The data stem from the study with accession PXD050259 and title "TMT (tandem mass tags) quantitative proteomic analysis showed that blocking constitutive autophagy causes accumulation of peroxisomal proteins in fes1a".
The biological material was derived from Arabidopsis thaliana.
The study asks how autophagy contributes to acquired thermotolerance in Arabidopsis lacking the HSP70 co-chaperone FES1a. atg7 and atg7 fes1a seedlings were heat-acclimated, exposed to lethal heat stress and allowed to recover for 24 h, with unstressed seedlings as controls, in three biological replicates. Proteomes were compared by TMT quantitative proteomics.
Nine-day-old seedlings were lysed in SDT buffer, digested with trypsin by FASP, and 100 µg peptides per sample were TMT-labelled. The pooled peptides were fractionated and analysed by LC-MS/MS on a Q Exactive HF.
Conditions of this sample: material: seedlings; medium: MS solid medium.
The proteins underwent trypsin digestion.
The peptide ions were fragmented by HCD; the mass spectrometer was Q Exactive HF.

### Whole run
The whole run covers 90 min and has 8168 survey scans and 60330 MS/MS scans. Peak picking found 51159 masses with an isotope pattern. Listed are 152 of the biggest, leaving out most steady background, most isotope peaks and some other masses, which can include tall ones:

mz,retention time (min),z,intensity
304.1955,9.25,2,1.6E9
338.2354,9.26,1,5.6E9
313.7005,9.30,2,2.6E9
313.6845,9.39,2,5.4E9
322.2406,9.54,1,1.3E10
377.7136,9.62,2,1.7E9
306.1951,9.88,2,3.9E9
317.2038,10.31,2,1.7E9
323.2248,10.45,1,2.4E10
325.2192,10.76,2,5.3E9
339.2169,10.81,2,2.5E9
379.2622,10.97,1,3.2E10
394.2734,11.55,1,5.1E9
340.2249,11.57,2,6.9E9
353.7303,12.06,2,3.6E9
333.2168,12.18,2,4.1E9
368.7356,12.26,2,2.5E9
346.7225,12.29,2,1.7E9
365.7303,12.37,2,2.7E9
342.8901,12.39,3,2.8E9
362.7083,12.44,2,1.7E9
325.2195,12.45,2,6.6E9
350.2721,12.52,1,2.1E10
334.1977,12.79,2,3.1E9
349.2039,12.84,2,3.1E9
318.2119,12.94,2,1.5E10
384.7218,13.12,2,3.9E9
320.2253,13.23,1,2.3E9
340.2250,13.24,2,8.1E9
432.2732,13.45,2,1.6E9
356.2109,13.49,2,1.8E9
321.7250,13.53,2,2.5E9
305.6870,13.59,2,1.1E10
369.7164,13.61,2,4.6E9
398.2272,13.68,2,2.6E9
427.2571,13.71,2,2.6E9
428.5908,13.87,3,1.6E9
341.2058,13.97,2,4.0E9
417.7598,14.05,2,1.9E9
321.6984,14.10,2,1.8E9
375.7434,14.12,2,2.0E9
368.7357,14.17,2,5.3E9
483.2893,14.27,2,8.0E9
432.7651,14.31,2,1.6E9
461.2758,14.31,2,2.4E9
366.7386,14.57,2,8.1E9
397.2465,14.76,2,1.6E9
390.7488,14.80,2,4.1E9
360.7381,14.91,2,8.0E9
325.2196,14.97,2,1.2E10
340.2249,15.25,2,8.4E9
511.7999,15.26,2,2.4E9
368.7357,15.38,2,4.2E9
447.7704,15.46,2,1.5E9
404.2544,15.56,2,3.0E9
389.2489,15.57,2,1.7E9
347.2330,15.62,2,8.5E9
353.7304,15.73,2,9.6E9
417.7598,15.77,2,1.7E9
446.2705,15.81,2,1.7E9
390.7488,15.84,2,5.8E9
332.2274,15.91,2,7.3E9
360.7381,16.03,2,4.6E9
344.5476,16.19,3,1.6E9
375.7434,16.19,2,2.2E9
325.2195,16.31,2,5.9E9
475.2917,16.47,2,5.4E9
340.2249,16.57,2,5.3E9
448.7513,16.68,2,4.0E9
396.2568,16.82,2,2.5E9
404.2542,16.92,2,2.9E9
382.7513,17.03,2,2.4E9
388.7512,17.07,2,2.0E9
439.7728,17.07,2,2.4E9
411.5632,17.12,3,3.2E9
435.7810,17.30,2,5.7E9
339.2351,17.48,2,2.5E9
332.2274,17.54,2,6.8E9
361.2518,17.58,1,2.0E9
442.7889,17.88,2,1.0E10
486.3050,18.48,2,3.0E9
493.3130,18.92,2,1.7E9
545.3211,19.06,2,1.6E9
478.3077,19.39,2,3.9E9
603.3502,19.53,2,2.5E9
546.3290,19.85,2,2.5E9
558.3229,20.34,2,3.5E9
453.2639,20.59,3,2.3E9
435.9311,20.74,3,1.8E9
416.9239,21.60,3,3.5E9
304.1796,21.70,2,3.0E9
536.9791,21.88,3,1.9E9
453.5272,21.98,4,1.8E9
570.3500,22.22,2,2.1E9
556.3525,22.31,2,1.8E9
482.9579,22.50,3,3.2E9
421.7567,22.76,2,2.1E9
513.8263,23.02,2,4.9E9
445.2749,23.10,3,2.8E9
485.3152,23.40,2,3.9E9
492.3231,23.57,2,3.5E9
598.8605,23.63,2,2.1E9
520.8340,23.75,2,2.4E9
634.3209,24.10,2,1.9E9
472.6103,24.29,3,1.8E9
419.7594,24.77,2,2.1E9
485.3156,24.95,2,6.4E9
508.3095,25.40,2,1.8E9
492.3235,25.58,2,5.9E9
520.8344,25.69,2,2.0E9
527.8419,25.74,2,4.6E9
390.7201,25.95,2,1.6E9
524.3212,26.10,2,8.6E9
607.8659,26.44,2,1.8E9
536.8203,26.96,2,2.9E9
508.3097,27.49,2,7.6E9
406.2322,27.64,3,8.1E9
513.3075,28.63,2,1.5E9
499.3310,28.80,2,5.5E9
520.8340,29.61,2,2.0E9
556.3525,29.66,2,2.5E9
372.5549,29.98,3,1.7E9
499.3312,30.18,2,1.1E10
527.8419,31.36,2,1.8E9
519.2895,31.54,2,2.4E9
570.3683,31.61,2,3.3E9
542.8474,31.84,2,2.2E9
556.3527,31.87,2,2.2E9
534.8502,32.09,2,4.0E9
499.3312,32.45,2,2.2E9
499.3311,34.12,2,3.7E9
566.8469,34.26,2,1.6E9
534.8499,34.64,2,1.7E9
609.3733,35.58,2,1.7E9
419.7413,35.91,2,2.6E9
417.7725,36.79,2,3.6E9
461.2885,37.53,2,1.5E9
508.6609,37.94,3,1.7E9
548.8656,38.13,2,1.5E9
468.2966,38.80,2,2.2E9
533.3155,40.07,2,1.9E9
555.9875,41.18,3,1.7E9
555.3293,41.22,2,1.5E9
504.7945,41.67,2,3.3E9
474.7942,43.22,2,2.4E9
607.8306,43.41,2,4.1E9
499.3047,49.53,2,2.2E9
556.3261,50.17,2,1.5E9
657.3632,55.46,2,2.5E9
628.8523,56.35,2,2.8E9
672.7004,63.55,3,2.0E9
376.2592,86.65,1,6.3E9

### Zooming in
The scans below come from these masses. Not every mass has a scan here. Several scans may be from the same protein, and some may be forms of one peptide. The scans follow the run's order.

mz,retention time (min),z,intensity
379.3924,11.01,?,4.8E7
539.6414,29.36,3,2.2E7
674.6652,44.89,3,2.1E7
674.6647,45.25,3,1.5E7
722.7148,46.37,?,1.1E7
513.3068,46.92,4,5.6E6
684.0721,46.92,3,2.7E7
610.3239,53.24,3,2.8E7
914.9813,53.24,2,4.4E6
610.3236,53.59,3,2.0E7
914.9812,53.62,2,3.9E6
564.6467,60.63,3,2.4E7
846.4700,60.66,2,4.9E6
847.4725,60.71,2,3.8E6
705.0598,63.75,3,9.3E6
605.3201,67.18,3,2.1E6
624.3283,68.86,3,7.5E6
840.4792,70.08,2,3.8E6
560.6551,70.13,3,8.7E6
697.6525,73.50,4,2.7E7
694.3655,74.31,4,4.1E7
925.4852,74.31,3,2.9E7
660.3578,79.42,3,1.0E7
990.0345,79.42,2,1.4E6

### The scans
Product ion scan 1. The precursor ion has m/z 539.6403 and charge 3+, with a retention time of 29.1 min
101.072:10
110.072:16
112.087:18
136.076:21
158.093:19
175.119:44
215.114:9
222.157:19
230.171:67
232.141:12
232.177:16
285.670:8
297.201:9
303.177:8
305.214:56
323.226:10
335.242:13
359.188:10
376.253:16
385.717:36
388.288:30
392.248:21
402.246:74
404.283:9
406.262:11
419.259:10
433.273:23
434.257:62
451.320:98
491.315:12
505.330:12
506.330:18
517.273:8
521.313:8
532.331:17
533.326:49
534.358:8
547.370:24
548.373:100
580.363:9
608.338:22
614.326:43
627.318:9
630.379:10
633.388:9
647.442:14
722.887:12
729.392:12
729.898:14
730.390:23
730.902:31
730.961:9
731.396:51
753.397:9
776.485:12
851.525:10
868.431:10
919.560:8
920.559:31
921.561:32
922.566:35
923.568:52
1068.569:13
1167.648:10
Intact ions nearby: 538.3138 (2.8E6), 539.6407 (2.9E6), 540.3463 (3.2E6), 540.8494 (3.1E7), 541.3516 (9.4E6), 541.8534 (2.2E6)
Proposed sequence: [+304.2071]-QVTVDRPDVAGR
Estimated confidence: 0.99
Peak assignments: 402.25 (y4); 305.21 (intact tag); 175.12 (y1); 614.33 (y6); 385.72 (y7++); 433.27 (b1); 608.34 (b8++); 158.09 (y1-NH3); 112.09 (R-NH3 immonium); 232.14 (y2); 868.43 (y8-NH3); 101.07 (Q immonium); 633.39 (b3); 215.11 (y2-NH3); 753.40 (y7-NH3); 303.18 (y3); 517.27 (y5)

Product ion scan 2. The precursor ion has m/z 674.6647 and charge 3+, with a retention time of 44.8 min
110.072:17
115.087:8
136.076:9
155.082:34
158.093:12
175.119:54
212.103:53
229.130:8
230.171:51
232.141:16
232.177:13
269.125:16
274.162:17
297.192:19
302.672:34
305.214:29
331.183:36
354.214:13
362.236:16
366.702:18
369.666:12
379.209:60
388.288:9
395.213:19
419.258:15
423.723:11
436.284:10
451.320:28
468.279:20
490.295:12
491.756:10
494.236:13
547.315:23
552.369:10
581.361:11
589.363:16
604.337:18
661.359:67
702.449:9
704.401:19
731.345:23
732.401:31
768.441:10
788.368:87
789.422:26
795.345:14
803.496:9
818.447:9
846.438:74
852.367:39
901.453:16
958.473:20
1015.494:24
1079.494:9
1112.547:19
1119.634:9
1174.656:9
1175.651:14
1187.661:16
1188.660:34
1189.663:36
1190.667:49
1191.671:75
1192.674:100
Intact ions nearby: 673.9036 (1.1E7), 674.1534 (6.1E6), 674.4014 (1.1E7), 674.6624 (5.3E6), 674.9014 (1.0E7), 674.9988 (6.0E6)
Proposed sequence: [+304.2071]-GGQGGAGGPGGLGGPM[+15.9949]DFGR
Estimated confidence: 0.99
Peak assignments: 788.37 (y8-CH4SO); 846.44 (b8); 661.36 (b5); 379.21 (y3); 175.12 (y1); 212.10 (internal GGP); 852.37 (y8); 732.40 (b6); 305.21 (intact tag); 789.42 (b7); 1015.49 (y11-CH4SO); 547.32 (b3); 731.35 (y7-CH4SO); 958.47 (y10-CH4SO); 1112.55 (y12-CH4SO); 704.40 (a6); 604.34 (b4); 269.13 (internal GGPG); 362.24 (b1); 901.45 (y9-CH4SO); 232.14 (y2); 419.26 (b2); 795.35 (y7); 494.24 (y4); 369.67 (y6++); 158.09 (y1-NH3); 1079.49 (y11); 818.45 (a8)

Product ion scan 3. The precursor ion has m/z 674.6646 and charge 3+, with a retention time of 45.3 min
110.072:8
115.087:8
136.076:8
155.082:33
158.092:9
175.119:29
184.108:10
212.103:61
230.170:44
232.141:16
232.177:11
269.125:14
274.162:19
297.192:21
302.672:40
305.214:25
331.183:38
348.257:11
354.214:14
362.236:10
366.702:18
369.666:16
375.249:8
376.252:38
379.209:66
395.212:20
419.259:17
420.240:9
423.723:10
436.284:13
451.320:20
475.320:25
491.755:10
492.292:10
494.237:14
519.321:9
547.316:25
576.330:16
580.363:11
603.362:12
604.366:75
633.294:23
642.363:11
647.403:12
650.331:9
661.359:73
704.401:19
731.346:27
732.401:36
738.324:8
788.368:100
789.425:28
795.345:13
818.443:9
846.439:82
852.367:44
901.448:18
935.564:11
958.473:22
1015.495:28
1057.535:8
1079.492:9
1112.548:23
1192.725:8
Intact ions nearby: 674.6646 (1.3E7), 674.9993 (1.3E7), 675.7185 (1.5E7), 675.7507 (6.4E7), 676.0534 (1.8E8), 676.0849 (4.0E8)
Same precursor as scan 2. The peaks in common include scan 2's y1, y2, y3, y4, y6++, y7, y8 and y11.
Proposed sequence: [+304.2071]-GGQGGAGGPGGLGGPM[+15.9949]DFGR
Estimated confidence: 0.99
Peak assignments: 788.37 (y8-CH4SO); 846.44 (b8); 661.36 (b5); 379.21 (y3); 212.10 (internal GGP); 852.37 (y8); 732.40 (b6); 175.12 (y1); 1015.50 (y11-CH4SO); 789.43 (b7); 731.35 (y7-CH4SO); 547.32 (b3); 305.21 (intact tag); 1112.55 (y12-CH4SO); 958.47 (y10-CH4SO); 704.40 (a6); 901.45 (y9-CH4SO); 419.26 (b2); 369.67 (y6++); 232.14 (y2); 269.13 (internal GGPG); 494.24 (y4); 795.35 (y7); 362.24 (b1); 158.09 (y1-NH3); 1079.49 (y11); 519.32 (a3); 818.44 (a8); 1057.54 (b11); 738.32 (y6)

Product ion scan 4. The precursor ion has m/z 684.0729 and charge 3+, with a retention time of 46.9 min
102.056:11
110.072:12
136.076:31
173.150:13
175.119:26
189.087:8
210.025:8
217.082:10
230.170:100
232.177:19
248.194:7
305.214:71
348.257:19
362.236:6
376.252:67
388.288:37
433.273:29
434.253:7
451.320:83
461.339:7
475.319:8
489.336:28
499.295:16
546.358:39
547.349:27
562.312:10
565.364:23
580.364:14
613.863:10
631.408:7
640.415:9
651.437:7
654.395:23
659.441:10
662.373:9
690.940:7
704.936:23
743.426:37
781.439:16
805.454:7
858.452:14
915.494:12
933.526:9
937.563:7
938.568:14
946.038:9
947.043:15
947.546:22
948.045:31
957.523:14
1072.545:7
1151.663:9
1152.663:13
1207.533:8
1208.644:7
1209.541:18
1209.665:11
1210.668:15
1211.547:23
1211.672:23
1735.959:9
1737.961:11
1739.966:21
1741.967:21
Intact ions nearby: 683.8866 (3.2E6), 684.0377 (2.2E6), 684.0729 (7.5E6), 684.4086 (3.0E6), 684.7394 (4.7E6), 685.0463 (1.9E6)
Proposed sequence: [+304.2071]-AIGK[+304.2071]DVDYEK[+304.2071]
Estimated confidence: 0.99
Peak assignments: 451.32 (y1); 305.21 (intact tag); 376.25 (b1); 546.36 (b3); 743.43 (y3); 136.08 (Y immonium); 489.34 (b2); 547.35 (b5++); 654.40 (b7++); 348.26 (a1); 781.44 (y8++); 858.45 (y4); 580.36 (y2); 957.52 (y5); 102.06 (E immonium); 1072.55 (y6); 461.34 (a2)

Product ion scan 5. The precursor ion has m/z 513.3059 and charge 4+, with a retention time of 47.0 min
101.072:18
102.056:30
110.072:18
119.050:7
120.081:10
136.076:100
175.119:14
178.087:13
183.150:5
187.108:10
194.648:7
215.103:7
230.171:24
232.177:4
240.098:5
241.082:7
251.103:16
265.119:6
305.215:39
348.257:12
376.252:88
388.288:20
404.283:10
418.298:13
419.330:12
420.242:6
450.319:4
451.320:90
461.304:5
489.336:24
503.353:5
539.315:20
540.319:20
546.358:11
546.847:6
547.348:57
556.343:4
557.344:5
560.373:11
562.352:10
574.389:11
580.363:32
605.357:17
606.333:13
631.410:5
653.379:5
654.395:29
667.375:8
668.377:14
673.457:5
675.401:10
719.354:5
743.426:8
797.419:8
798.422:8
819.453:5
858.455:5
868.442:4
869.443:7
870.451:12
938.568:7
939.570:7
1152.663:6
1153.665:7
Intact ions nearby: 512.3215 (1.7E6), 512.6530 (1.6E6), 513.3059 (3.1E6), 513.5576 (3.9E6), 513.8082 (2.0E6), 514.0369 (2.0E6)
Same neutral mass as scan 4, at another charge and at about the same time. Recurring here: that scan's b2, b3, b5++, b7++, y1, y2, y3 and y4.
Proposed sequence: [+304.2071]-AIGK[+304.2071]DVDYEK[+304.2071]
Estimated confidence: 0.99
Peak assignments: 136.08 (Y immonium); 451.32 (y1); 376.25 (b1); 547.35 (b5++); 305.22 (intact tag); 580.36 (y2); 102.06 (E immonium); 654.40 (b7++); 489.34 (b2); 605.36 (internal GK[+304.2071]D); 348.26 (a1); 546.36 (b3); 187.11 (internal DV-CO); 562.35 (y2-H2O); 743.43 (y3); 215.10 (internal DV); 858.46 (y4)

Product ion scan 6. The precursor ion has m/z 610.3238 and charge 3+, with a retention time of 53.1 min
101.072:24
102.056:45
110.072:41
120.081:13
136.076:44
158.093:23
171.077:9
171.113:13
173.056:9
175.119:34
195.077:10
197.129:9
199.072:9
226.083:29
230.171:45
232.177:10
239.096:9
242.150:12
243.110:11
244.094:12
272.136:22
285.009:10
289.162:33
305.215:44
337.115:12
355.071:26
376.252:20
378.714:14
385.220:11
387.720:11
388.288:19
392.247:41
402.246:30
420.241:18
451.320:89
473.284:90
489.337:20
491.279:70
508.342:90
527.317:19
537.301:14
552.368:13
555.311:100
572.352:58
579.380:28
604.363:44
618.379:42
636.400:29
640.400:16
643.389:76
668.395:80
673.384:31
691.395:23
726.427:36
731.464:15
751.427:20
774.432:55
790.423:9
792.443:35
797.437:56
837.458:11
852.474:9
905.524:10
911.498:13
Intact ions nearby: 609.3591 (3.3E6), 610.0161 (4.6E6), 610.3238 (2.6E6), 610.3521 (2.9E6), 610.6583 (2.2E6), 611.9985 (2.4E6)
Proposed sequence: [+304.2071]-SYLENQM[+15.9949]AVALGGR
Estimated confidence: 0.99
Peak assignments: 555.31 (b2); 473.28 (y5); 668.40 (b3); 643.39 (y7); 572.35 (y6); 797.44 (b4); 102.06 (E immonium); 136.08 (Y immonium); 305.22 (intact tag); 392.25 (b1); 726.43 (y8-CH4SO); 175.12 (y1); 289.16 (y3); 402.25 (y4); 101.07 (Q immonium); 158.09 (y1-NH3); 272.14 (y3-NH3); 527.32 (a2); 640.40 (a3); 537.30 (b2-H2O); 242.15 (internal AVA); 385.22 (y4-NH3); 790.42 (y8)

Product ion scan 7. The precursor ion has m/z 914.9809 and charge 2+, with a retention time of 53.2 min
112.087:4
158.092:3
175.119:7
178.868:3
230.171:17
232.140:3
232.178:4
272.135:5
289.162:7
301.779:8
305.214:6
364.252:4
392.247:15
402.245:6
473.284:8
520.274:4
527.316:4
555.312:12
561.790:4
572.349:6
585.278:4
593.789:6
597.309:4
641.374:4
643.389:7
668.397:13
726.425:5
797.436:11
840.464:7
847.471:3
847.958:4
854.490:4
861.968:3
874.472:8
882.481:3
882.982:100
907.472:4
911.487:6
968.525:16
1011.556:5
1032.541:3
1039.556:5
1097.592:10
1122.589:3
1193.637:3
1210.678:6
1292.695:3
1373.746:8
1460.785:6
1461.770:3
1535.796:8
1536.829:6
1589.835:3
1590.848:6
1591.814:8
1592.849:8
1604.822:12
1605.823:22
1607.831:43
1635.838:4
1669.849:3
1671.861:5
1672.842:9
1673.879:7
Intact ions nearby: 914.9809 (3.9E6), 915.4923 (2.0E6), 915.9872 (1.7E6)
Same neutral mass as scan 6, at another charge and at about the same time. The peaks in common include that scan's b3, b4, y1, y3, y4, y5, y6 and y7.
Proposed sequence: [+304.2071]-SYLENQM[+15.9949]AVALGGR
Estimated confidence: 0.99
Peak assignments: 882.98 (parent-CH4SO++); 968.53 (y10-CH4SO); 392.25 (b1); 668.40 (b3); 555.31 (b2); 797.44 (b4); 473.28 (y5); 289.16 (y3); 175.12 (y1); 643.39 (y7); 1590.85 (b13-CH4SO); 402.25 (y4); 572.35 (y6); 305.21 (intact tag); 911.49 (b5); 726.43 (y8-CH4SO); 272.14 (y3-NH3); 527.32 (a2); 364.25 (a1); 854.49 (y9-CH4SO); 112.09 (R-NH3 immonium); 158.09 (y1-NH3); 232.14 (y2)

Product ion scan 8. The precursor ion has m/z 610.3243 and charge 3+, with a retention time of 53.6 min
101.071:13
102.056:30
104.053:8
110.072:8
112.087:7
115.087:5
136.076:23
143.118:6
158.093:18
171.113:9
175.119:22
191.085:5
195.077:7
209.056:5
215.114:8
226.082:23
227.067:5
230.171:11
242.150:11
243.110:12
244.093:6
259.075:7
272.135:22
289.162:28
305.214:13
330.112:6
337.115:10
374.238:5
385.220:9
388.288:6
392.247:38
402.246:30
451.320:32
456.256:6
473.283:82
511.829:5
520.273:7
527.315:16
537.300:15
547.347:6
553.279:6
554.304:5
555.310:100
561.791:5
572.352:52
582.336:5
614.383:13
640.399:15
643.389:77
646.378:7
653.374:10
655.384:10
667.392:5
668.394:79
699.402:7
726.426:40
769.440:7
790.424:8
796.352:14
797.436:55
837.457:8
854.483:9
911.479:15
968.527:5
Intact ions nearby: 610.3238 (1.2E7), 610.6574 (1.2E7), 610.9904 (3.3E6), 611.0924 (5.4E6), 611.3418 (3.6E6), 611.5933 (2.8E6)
The same precursor as scan 6. Recurring here: that scan's b4, y1, y3, y4, y5, y6, y7 and y8.
Proposed sequence: [+304.2071]-SYLENQM[+15.9949]AVALGGR
Estimated confidence: 0.99
Peak assignments: 555.31 (b2); 473.28 (y5); 668.39 (b3); 643.39 (y7); 797.44 (b4); 572.35 (y6); 726.43 (y8-CH4SO); 392.25 (b1); 102.06 (E immonium); 402.25 (y4); 289.16 (y3); 226.08 (internal EN-H2O); 136.08 (Y immonium); 175.12 (y1); 272.14 (y3-NH3); 158.09 (y1-NH3); 527.32 (a2); 640.40 (a3); 911.48 (b5); 537.30 (b2-H2O); 305.21 (intact tag); 101.07 (Q immonium); 243.11 (internal NQ); 242.15 (internal AVA); 385.22 (y4-NH3); 171.11 (internal AV); 854.48 (y9-CH4SO); 215.11 (y2-NH3); 104.05 (M immonium); 790.42 (y8); 112.09 (R-NH3 immonium); 769.44 (a4); 244.09 (internal EN); 456.26 (y5-NH3); 143.12 (internal AV-CO); 968.53 (y10-CH4SO)

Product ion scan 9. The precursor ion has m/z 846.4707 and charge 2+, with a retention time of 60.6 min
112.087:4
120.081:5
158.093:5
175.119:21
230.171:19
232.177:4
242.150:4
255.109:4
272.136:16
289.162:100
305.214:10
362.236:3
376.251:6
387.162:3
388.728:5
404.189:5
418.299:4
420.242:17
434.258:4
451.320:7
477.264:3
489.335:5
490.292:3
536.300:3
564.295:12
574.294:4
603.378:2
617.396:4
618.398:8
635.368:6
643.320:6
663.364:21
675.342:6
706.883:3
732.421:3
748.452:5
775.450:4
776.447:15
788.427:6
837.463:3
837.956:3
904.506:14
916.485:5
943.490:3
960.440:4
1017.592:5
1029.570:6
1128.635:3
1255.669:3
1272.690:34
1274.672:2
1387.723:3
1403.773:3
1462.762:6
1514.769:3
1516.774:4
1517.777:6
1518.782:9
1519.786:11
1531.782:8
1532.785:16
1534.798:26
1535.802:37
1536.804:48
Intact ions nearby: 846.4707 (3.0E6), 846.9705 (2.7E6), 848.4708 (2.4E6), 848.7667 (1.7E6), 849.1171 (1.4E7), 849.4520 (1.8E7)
Proposed sequence: [+304.2071]-DGSVLQLTAVDNR
Estimated confidence: 0.99
Peak assignments: 289.16 (y2); 1272.69 (y12); 663.36 (b4); 175.12 (y1); 420.24 (b1); 272.14 (y2-NH3); 776.45 (b5); 904.51 (b6); 564.30 (b3); 305.21 (intact tag); 675.34 (y6); 1029.57 (y9); 788.43 (y7); 635.37 (a4); 158.09 (y1-NH3); 1017.59 (b7); 404.19 (y3); 748.45 (a5); 916.49 (y8); 112.09 (R-NH3 immonium); 574.29 (y5); 242.15 (internal LQ); 837.96 (parent-NH3++); 387.16 (y3-NH3); 1403.77 (b11); 1255.67 (y12-NH3); 1128.64 (y10); 477.26 (b2); 536.30 (a3); 837.46 (parent-H2O++)
Probable co-eluting peptide: [+304.2071]-GQLESTEFSFSR (2+, m/z 846.44): 490.29 (b2); 603.38 (b3); 643.32 (y5); 732.42 (b4); 960.44 (y8)

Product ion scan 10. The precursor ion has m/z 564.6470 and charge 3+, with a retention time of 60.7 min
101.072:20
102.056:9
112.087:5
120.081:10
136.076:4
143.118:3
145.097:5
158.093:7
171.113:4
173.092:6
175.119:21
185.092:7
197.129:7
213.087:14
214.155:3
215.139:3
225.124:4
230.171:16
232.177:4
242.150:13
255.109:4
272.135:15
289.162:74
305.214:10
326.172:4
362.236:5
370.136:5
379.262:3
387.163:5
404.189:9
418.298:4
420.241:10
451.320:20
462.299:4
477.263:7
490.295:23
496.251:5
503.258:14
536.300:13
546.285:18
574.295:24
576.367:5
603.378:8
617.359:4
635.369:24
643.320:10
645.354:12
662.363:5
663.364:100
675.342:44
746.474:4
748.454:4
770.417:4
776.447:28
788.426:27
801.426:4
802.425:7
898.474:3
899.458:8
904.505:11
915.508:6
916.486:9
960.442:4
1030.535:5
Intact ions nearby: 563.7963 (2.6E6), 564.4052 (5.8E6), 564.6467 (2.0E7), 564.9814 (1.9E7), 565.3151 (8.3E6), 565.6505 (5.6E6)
Same neutral mass as scan 9, in a different charge state and at about the same time. Recurring here: that scan's b6, y1, y2, y3, y5, y6, y7 and y8.
Proposed sequence: [+304.2071]-DGSVLQLTAVDNR
Estimated confidence: 0.99
Peak assignments: 663.36 (b4); 289.16 (y2); 675.34 (y6); 776.45 (b5); 788.43 (y7); 635.37 (a4); 574.30 (y5); 175.12 (y1); 101.07 (Q immonium); 546.29 (b3-H2O); 272.14 (y2-NH3); 503.26 (y4); 536.30 (a3); 242.15 (internal LQ); 645.35 (b4-H2O); 904.51 (b6); 420.24 (b1); 305.21 (intact tag); 916.49 (y8); 404.19 (y3); 899.46 (y8-NH3); 477.26 (b2); 158.09 (y1-NH3); 197.13 (internal LT-H2O); 173.09 (internal TA); 387.16 (y3-NH3); 145.10 (internal TA-CO); 112.09 (R-NH3 immonium); 748.45 (a5); 770.42 (y7-H2O); 171.11 (internal AV); 898.47 (y8-H2O); 214.16 (internal LQ-CO); 143.12 (internal AV-CO); 215.14 (internal LT)
Probable co-eluting peptide: [+304.2071]-GQLESTEFSFSR (3+, m/z 564.62): 490.30 (b2); 496.25 (y4); 603.38 (b3); 643.32 (y5); 960.44 (y8)

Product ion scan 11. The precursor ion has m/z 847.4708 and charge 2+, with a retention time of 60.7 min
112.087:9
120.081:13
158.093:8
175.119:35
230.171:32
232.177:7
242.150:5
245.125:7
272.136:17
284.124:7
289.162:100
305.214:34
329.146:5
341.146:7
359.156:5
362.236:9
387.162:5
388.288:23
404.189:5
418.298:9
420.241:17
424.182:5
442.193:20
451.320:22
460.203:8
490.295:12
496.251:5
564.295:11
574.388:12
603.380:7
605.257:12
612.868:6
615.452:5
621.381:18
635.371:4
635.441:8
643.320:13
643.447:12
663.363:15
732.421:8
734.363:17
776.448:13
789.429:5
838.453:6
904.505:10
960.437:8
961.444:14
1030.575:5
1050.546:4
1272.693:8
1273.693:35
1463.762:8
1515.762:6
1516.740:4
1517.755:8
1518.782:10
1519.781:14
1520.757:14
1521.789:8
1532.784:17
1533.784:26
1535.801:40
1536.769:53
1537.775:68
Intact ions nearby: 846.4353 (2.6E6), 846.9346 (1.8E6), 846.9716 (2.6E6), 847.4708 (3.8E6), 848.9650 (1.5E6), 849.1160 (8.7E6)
Proposed sequence: [+304.2071]-DGSVLQLTAVDNR picked at isotope +2
Estimated confidence: 0.99
Peak assignments: 289.16 (y2); 175.12 (y1); 1273.69 (y12 iso1); 305.21 (intact tag); 272.14 (y2-NH3); 420.24 (b1); 663.36 (b4); 776.45 (b5); 564.30 (b3); 904.51 (b6); 112.09 (R-NH3 immonium); 158.09 (y1-NH3); 1272.69 (y12); 329.15 (internal VDN); 404.19 (y3); 387.16 (y3-NH3); 635.37 (a4)

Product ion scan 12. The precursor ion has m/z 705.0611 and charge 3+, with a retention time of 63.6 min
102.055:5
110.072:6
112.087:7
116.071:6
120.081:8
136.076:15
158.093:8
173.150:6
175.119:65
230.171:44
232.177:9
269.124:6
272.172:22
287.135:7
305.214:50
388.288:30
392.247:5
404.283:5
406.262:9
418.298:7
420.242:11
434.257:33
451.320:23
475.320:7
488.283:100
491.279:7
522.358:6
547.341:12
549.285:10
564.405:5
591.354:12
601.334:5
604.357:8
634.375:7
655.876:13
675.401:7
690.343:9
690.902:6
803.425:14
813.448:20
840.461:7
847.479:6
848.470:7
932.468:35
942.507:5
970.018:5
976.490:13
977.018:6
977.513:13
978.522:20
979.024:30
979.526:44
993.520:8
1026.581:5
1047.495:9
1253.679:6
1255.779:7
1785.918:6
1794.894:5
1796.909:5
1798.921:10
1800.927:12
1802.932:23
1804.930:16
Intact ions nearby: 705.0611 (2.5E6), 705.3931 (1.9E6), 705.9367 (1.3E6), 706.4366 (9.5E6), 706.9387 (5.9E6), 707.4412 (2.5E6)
Proposed sequence: [+304.2071]-EISK[+304.2071]DEISDALER
Estimated confidence: 0.99
Peak assignments: 488.28 (y4); 175.12 (y1); 305.21 (intact tag); 932.47 (y8); 434.26 (b1); 813.45 (b9++); 803.43 (y7); 655.88 (b6++); 591.35 (b5++); 547.34 (b2); 690.34 (y6); 1047.50 (y9); 406.26 (a1); 158.09 (y1-NH3); 840.46 (y12++); 634.38 (b3); 287.14 (y2-NH3); 112.09 (R-NH3 immonium); 102.06 (E immonium)

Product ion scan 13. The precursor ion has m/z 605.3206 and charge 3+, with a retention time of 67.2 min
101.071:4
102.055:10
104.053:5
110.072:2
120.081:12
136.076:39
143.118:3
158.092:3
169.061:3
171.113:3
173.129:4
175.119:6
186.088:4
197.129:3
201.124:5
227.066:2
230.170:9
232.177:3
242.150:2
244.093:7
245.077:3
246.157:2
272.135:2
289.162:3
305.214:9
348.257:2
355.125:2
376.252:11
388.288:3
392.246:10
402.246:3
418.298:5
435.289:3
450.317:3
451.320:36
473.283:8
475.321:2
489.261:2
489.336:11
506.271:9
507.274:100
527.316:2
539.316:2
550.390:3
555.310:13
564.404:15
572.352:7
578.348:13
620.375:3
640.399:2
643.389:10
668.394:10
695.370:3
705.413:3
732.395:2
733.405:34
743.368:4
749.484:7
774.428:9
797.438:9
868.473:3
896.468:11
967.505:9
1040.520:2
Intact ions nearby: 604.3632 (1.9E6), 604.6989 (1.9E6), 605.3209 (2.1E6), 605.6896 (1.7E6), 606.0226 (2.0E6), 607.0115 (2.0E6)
Against scan 7, this peptide measures about 15.01 Da lighter. The peaks in common include scan 7's b3, b4, y1, y3, y4, y5, y6 and y7.
Proposed sequence: [+304.2071]-SYLEN[+0.9840]QMAVALGGR
Estimated confidence: 0.75
Alternatives: [+304.2071]-SYLENQ[+0.9840]MAVALGGR 0.20
Peak assignments, taking the likeliest candidate: 136.08 (Y immonium); 555.31 (b2); 392.25 (b1); 668.39 (b3); 102.06 (E immonium); 643.39 (y7); 774.43 (y8); 797.44 (b4); 305.21 (intact tag); 473.28 (y5); 572.35 (y6); 175.12 (y1); 104.05 (M immonium); 101.07 (Q immonium); 289.16 (y3); 158.09 (y1-NH3); 402.25 (y4); 527.32 (a2); 242.15 (internal AVA); 640.40 (a3); 272.14 (y3-NH3); 1040.52 (b6)

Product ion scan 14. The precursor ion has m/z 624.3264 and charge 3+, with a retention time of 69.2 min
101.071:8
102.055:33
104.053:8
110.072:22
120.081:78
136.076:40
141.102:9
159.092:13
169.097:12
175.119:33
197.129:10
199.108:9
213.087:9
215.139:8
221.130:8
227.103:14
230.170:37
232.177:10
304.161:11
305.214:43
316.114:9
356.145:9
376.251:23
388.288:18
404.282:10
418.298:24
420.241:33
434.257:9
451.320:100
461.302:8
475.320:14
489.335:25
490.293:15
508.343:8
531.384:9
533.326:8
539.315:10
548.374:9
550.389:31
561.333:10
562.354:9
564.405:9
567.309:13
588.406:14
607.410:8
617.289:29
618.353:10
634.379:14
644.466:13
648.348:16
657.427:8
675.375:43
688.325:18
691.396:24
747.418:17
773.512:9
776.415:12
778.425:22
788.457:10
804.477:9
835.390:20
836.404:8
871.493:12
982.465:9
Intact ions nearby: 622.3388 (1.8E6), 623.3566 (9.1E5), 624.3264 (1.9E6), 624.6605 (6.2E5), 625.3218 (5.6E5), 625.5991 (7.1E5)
Proposed sequence: [+304.2071]-GQAGGLTFFAPSEER
Estimated confidence: 0.99
Peak assignments: 120.08 (F immonium); 675.38 (b5); 305.21 (intact tag); 175.12 (y1); 102.06 (E immonium); 617.29 (y5); 835.39 (y7); 688.33 (y6); 490.29 (b2); 871.49 (b7-H2O); 304.16 (y2); 618.35 (b4); 561.33 (b3); 788.46 (b6); 982.47 (y8); 101.07 (Q immonium)

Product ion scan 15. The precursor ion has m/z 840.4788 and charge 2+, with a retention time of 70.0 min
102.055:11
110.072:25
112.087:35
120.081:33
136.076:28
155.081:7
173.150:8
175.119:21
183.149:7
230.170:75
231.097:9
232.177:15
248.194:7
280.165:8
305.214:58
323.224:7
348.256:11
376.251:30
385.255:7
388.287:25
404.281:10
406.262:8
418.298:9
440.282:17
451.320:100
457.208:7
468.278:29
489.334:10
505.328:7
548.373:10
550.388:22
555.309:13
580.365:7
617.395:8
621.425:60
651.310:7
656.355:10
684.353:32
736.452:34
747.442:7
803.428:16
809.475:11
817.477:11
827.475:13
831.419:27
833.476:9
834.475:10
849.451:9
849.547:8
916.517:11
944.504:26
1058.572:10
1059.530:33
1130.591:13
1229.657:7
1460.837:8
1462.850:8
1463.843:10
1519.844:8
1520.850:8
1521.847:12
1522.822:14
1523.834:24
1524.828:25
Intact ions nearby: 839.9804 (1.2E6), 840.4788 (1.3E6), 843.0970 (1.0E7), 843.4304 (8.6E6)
Proposed sequence: [+304.2071]-YSEFLN[+0.9840]AVK[+304.2071]
Estimated confidence: 0.99
Peak assignments: 451.32 (y1); 621.43 (y3); 305.21 (intact tag); 736.45 (y4); 120.08 (F immonium); 1059.53 (b6); 684.35 (b3); 468.28 (b1); 136.08 (Y immonium); 831.42 (b4); 944.50 (b5); 550.39 (y2); 440.28 (a1); 803.43 (a4); 555.31 (b2); 102.06 (E immonium); 656.36 (a3)

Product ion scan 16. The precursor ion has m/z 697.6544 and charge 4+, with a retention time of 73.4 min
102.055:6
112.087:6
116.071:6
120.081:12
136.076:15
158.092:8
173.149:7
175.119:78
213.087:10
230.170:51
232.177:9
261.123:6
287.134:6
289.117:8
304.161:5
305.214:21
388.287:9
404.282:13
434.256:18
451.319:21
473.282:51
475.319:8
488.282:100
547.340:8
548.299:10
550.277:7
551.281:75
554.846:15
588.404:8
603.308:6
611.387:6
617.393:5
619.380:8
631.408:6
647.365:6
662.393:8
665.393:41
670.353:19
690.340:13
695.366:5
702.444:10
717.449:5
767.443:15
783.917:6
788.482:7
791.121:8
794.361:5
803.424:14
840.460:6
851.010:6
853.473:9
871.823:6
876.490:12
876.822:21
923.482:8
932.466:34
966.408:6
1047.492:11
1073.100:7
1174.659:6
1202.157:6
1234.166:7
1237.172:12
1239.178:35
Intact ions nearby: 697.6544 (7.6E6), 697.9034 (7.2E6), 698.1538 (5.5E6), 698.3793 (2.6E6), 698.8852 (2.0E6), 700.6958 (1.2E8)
Relative to scan 12, the neutral mass is about 674.43 Da heavier. Recurring here: scan 12's b2, y1, y4, y6, y7, y8, y9 and y12++.
Proposed sequence: [+304.2071]-ELK[+304.2071]EISK[+304.2071]DEISDALER
Estimated confidence: 0.99
Peak assignments: 488.28 (y4); 175.12 (y1); 932.47 (y8); 305.21 (intact tag); 434.26 (b1); 767.44 (b12+++); 554.85 (b4++); 803.42 (y7); 690.34 (y6); 1047.49 (y9); 158.09 (y1-NH3); 547.34 (b2); 619.38 (b8+++); 662.39 (b9+++); 791.12 (b13+++); 102.06 (E immonium); 611.39 (b5++); 287.13 (y2-NH3); 783.92 (y11++); 603.31 (y5); 871.82 (b15+++); 840.46 (y12++); 112.09 (R-NH3 immonium); 304.16 (y2)

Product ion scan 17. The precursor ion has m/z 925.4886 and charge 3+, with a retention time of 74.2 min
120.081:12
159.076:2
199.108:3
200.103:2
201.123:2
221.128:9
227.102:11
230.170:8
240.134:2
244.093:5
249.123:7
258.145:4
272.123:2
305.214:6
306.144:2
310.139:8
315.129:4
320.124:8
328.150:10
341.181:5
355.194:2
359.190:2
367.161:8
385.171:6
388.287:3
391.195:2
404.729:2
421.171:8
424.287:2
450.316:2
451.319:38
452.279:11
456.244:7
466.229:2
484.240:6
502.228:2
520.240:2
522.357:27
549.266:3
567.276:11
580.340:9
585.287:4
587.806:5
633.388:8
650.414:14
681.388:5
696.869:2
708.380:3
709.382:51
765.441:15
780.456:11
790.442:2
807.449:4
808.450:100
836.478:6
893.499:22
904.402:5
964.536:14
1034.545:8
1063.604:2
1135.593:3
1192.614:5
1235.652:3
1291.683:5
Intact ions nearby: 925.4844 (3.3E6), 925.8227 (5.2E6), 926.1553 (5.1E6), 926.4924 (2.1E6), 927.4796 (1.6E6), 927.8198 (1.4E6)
Proposed sequence: [+304.2071]-FQEVPETGVTFGDVAGADQAK[+304.2071]
Estimated confidence: 0.98
Peak assignments: 808.45 (b4); 709.38 (b3); 451.32 (y1); 522.36 (y2); 893.50 (y6); 765.44 (y4); 964.54 (y7); 650.41 (y3); 120.08 (F immonium); 227.10 (internal PE); 452.28 (b1); 780.46 (a4); 328.15 (internal PET); 221.13 (internal TF-CO); 580.34 (b2); 421.17 (internal TFGD); 320.12 (internal FGD); 310.14 (internal PET-H2O); 633.39 (y3-NH3); 1034.55 (b6); 249.12 (internal TF); 385.17 (internal PETG); 836.48 (y5); 305.21 (intact tag); 484.24 (internal PETGV); 1192.61 (b8); 681.39 (a3); 1291.68 (b9); 244.09 (internal DQ); 585.29 (internal PETGVT); 315.13 (internal ADQ); 258.15 (internal TGV); 1135.59 (b7); 199.11 (internal PE-CO); 1235.65 (y10); 240.13 (internal TGV-H2O); 424.29 (a1); 272.12 (internal GDV); 306.14 (internal TFG); 201.12 (internal VT); 359.19 (internal TGVT); 200.10 (internal QA); 790.44 (b4-H2O); 1063.60 (y8); 159.08 (internal TG)

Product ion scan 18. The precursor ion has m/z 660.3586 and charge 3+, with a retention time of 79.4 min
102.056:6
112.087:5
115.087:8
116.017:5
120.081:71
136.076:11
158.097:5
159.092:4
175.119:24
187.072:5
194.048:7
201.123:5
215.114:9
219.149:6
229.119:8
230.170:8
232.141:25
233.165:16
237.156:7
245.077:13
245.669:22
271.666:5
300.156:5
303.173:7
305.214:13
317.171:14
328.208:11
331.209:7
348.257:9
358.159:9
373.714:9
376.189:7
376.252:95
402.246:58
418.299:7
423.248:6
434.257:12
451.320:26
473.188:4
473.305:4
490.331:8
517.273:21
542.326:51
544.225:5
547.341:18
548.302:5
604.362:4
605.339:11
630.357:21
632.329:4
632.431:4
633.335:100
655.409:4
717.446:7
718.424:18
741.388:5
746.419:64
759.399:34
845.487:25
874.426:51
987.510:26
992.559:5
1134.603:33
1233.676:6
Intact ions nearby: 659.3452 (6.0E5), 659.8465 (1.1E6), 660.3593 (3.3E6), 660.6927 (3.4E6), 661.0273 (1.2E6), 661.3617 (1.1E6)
Proposed sequence: [+304.2071]-APC[+57.0215]IVFIDEIDAVGR
Estimated confidence: 0.99
Peak assignments: 633.34 (b3); 376.25 (b1); 120.08 (F immonium); 746.42 (b4); 402.25 (y4); 874.43 (y8); 759.40 (y7); 987.51 (y9); 845.49 (b5); 232.14 (y2); 175.12 (y1); 517.27 (y5); 630.36 (y6); 718.42 (a4); 245.08 (internal DE); 305.21 (intact tag); 605.34 (a3); 215.11 (y2-NH3); 348.26 (a1); 358.16 (internal IDE); 229.12 (internal ID); 376.19 (internal FID); 331.21 (y3); 102.06 (E immonium); 300.16 (internal IDA); 741.39 (y7-H2O); 187.07 (internal DA); 112.09 (R-NH3 immonium); 201.12 (internal ID-CO); 992.56 (b6); 473.19 (internal DEID); 473.31 (b2)

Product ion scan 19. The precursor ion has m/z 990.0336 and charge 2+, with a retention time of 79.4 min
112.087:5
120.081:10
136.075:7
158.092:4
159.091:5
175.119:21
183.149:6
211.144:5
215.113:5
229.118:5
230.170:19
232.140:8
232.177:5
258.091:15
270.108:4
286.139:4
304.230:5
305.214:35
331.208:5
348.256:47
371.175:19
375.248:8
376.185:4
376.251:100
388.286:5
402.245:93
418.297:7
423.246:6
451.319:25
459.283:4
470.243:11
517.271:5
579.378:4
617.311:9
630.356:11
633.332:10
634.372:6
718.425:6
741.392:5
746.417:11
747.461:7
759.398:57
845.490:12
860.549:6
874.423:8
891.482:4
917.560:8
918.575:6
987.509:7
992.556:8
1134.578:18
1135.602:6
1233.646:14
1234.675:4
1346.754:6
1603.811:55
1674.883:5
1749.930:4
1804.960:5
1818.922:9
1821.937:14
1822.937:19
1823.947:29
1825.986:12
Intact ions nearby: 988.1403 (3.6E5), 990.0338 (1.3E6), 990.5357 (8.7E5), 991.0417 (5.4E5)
Same neutral mass as scan 18, in a different charge state and at about the same time. Recurring here: that scan's y2, y3, y4, y5, y6, y7, y8 and y9.
Proposed sequence: [+304.2071]-APC[+57.0215]IVFIDEIDAVGR
Estimated confidence: 0.99
Peak assignments: 376.25 (b1); 402.25 (y4); 759.40 (y7); 1603.81 (y14); 348.26 (a1); 305.21 (intact tag); 175.12 (y1); 371.18 (internal PC[+57.0215]I); 1134.58 (y10); 258.09 (internal PC[+57.0215]); 1233.65 (y11); 845.49 (b5); 630.36 (y6); 746.42 (b4); 470.24 (internal PC[+57.0215]IV); 120.08 (F immonium); 633.33 (b3); 617.31 (internal PC[+57.0215]IVF); 232.14 (y2); 874.42 (y8); 992.56 (b6); 987.51 (y9); 718.43 (a4); 215.11 (y2-NH3); 517.27 (y5); 331.21 (y3); 229.12 (internal ID); 741.39 (y7-H2O); 1804.96 (b14); 112.09 (R-NH3 immonium); 286.14 (internal DAV); 376.19 (internal FID); 158.09 (y1-NH3)

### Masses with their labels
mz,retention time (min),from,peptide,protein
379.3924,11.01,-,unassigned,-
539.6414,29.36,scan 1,[+304.2071]-QVTVDRPDVAGR,FTSH5 (or a close relative)
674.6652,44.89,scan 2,[+304.2071]-GGQGGAGGPGGLGGPM[+15.9949]DFGR,FTSH5
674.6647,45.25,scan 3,[+304.2071]-GGQGGAGGPGGLGGPM[+15.9949]DFGR,FTSH5
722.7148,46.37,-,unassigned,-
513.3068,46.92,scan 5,[+304.2071]-AIGK[+304.2071]DVDYEK[+304.2071],FTSH5
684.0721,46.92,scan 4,[+304.2071]-AIGK[+304.2071]DVDYEK[+304.2071],FTSH5
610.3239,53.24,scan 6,[+304.2071]-SYLENQM[+15.9949]AVALGGR,FTSH5 (or a close relative)
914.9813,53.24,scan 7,[+304.2071]-SYLENQM[+15.9949]AVALGGR,FTSH5 (or a close relative)
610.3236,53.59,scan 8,[+304.2071]-SYLENQM[+15.9949]AVALGGR,FTSH5 (or a close relative)
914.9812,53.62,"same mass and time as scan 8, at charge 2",[+304.2071]-SYLENQM[+15.9949]AVALGGR,FTSH5 (or a close relative)
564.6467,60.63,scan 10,[+304.2071]-DGSVLQLTAVDNR,FTSH5
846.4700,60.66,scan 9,[+304.2071]-DGSVLQLTAVDNR,FTSH5
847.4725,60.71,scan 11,[+304.2071]-DGSVLQLTAVDNR picked at isotope +2,FTSH5
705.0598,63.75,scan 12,[+304.2071]-EISK[+304.2071]DEISDALER,FTSH5 (or a close relative)
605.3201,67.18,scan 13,[+304.2071]-SYLEN[+0.9840]QMAVALGGR (site uncertain),FTSH5 (or a close relative)
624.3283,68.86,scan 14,[+304.2071]-GQAGGLTFFAPSEER,FTSH5 (or a close relative)
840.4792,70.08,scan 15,[+304.2071]-YSEFLN[+0.9840]AVK[+304.2071],FTSH5 (or a close relative)
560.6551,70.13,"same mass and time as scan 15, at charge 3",[+304.2071]-YSEFLN[+0.9840]AVK[+304.2071],FTSH5 (or a close relative)
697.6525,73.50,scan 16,[+304.2071]-ELK[+304.2071]EISK[+304.2071]DEISDALER,FTSH5 (or a close relative)
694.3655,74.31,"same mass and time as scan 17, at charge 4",[+304.2071]-FQEVPETGVTFGDVAGADQAK[+304.2071],FTSH5
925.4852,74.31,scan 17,[+304.2071]-FQEVPETGVTFGDVAGADQAK[+304.2071],FTSH5
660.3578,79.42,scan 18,[+304.2071]-APC[+57.0215]IVFIDEIDAVGR,FTSH5 (or a close relative)
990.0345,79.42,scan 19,[+304.2071]-APC[+57.0215]IVFIDEIDAVGR,FTSH5 (or a close relative)

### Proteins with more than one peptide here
- Scans 1, 2, 3, 4, 5, 6, 7, 8, 9, 10, 11, 12, 13, 14, 15, 16, 17, 18 and 19: 11 peptides of ATP-dependent zinc metalloprotease FTSH 5, chloroplastic (FTSH5, Q9FH02). These scans cover residues 126-134, 146-158, 215-234, 239-259, 342-356, 414-425, 437-446, 474-489, 538-552 and 561-574 of its 704 residues. 7 of the peptides could also come from a close relative.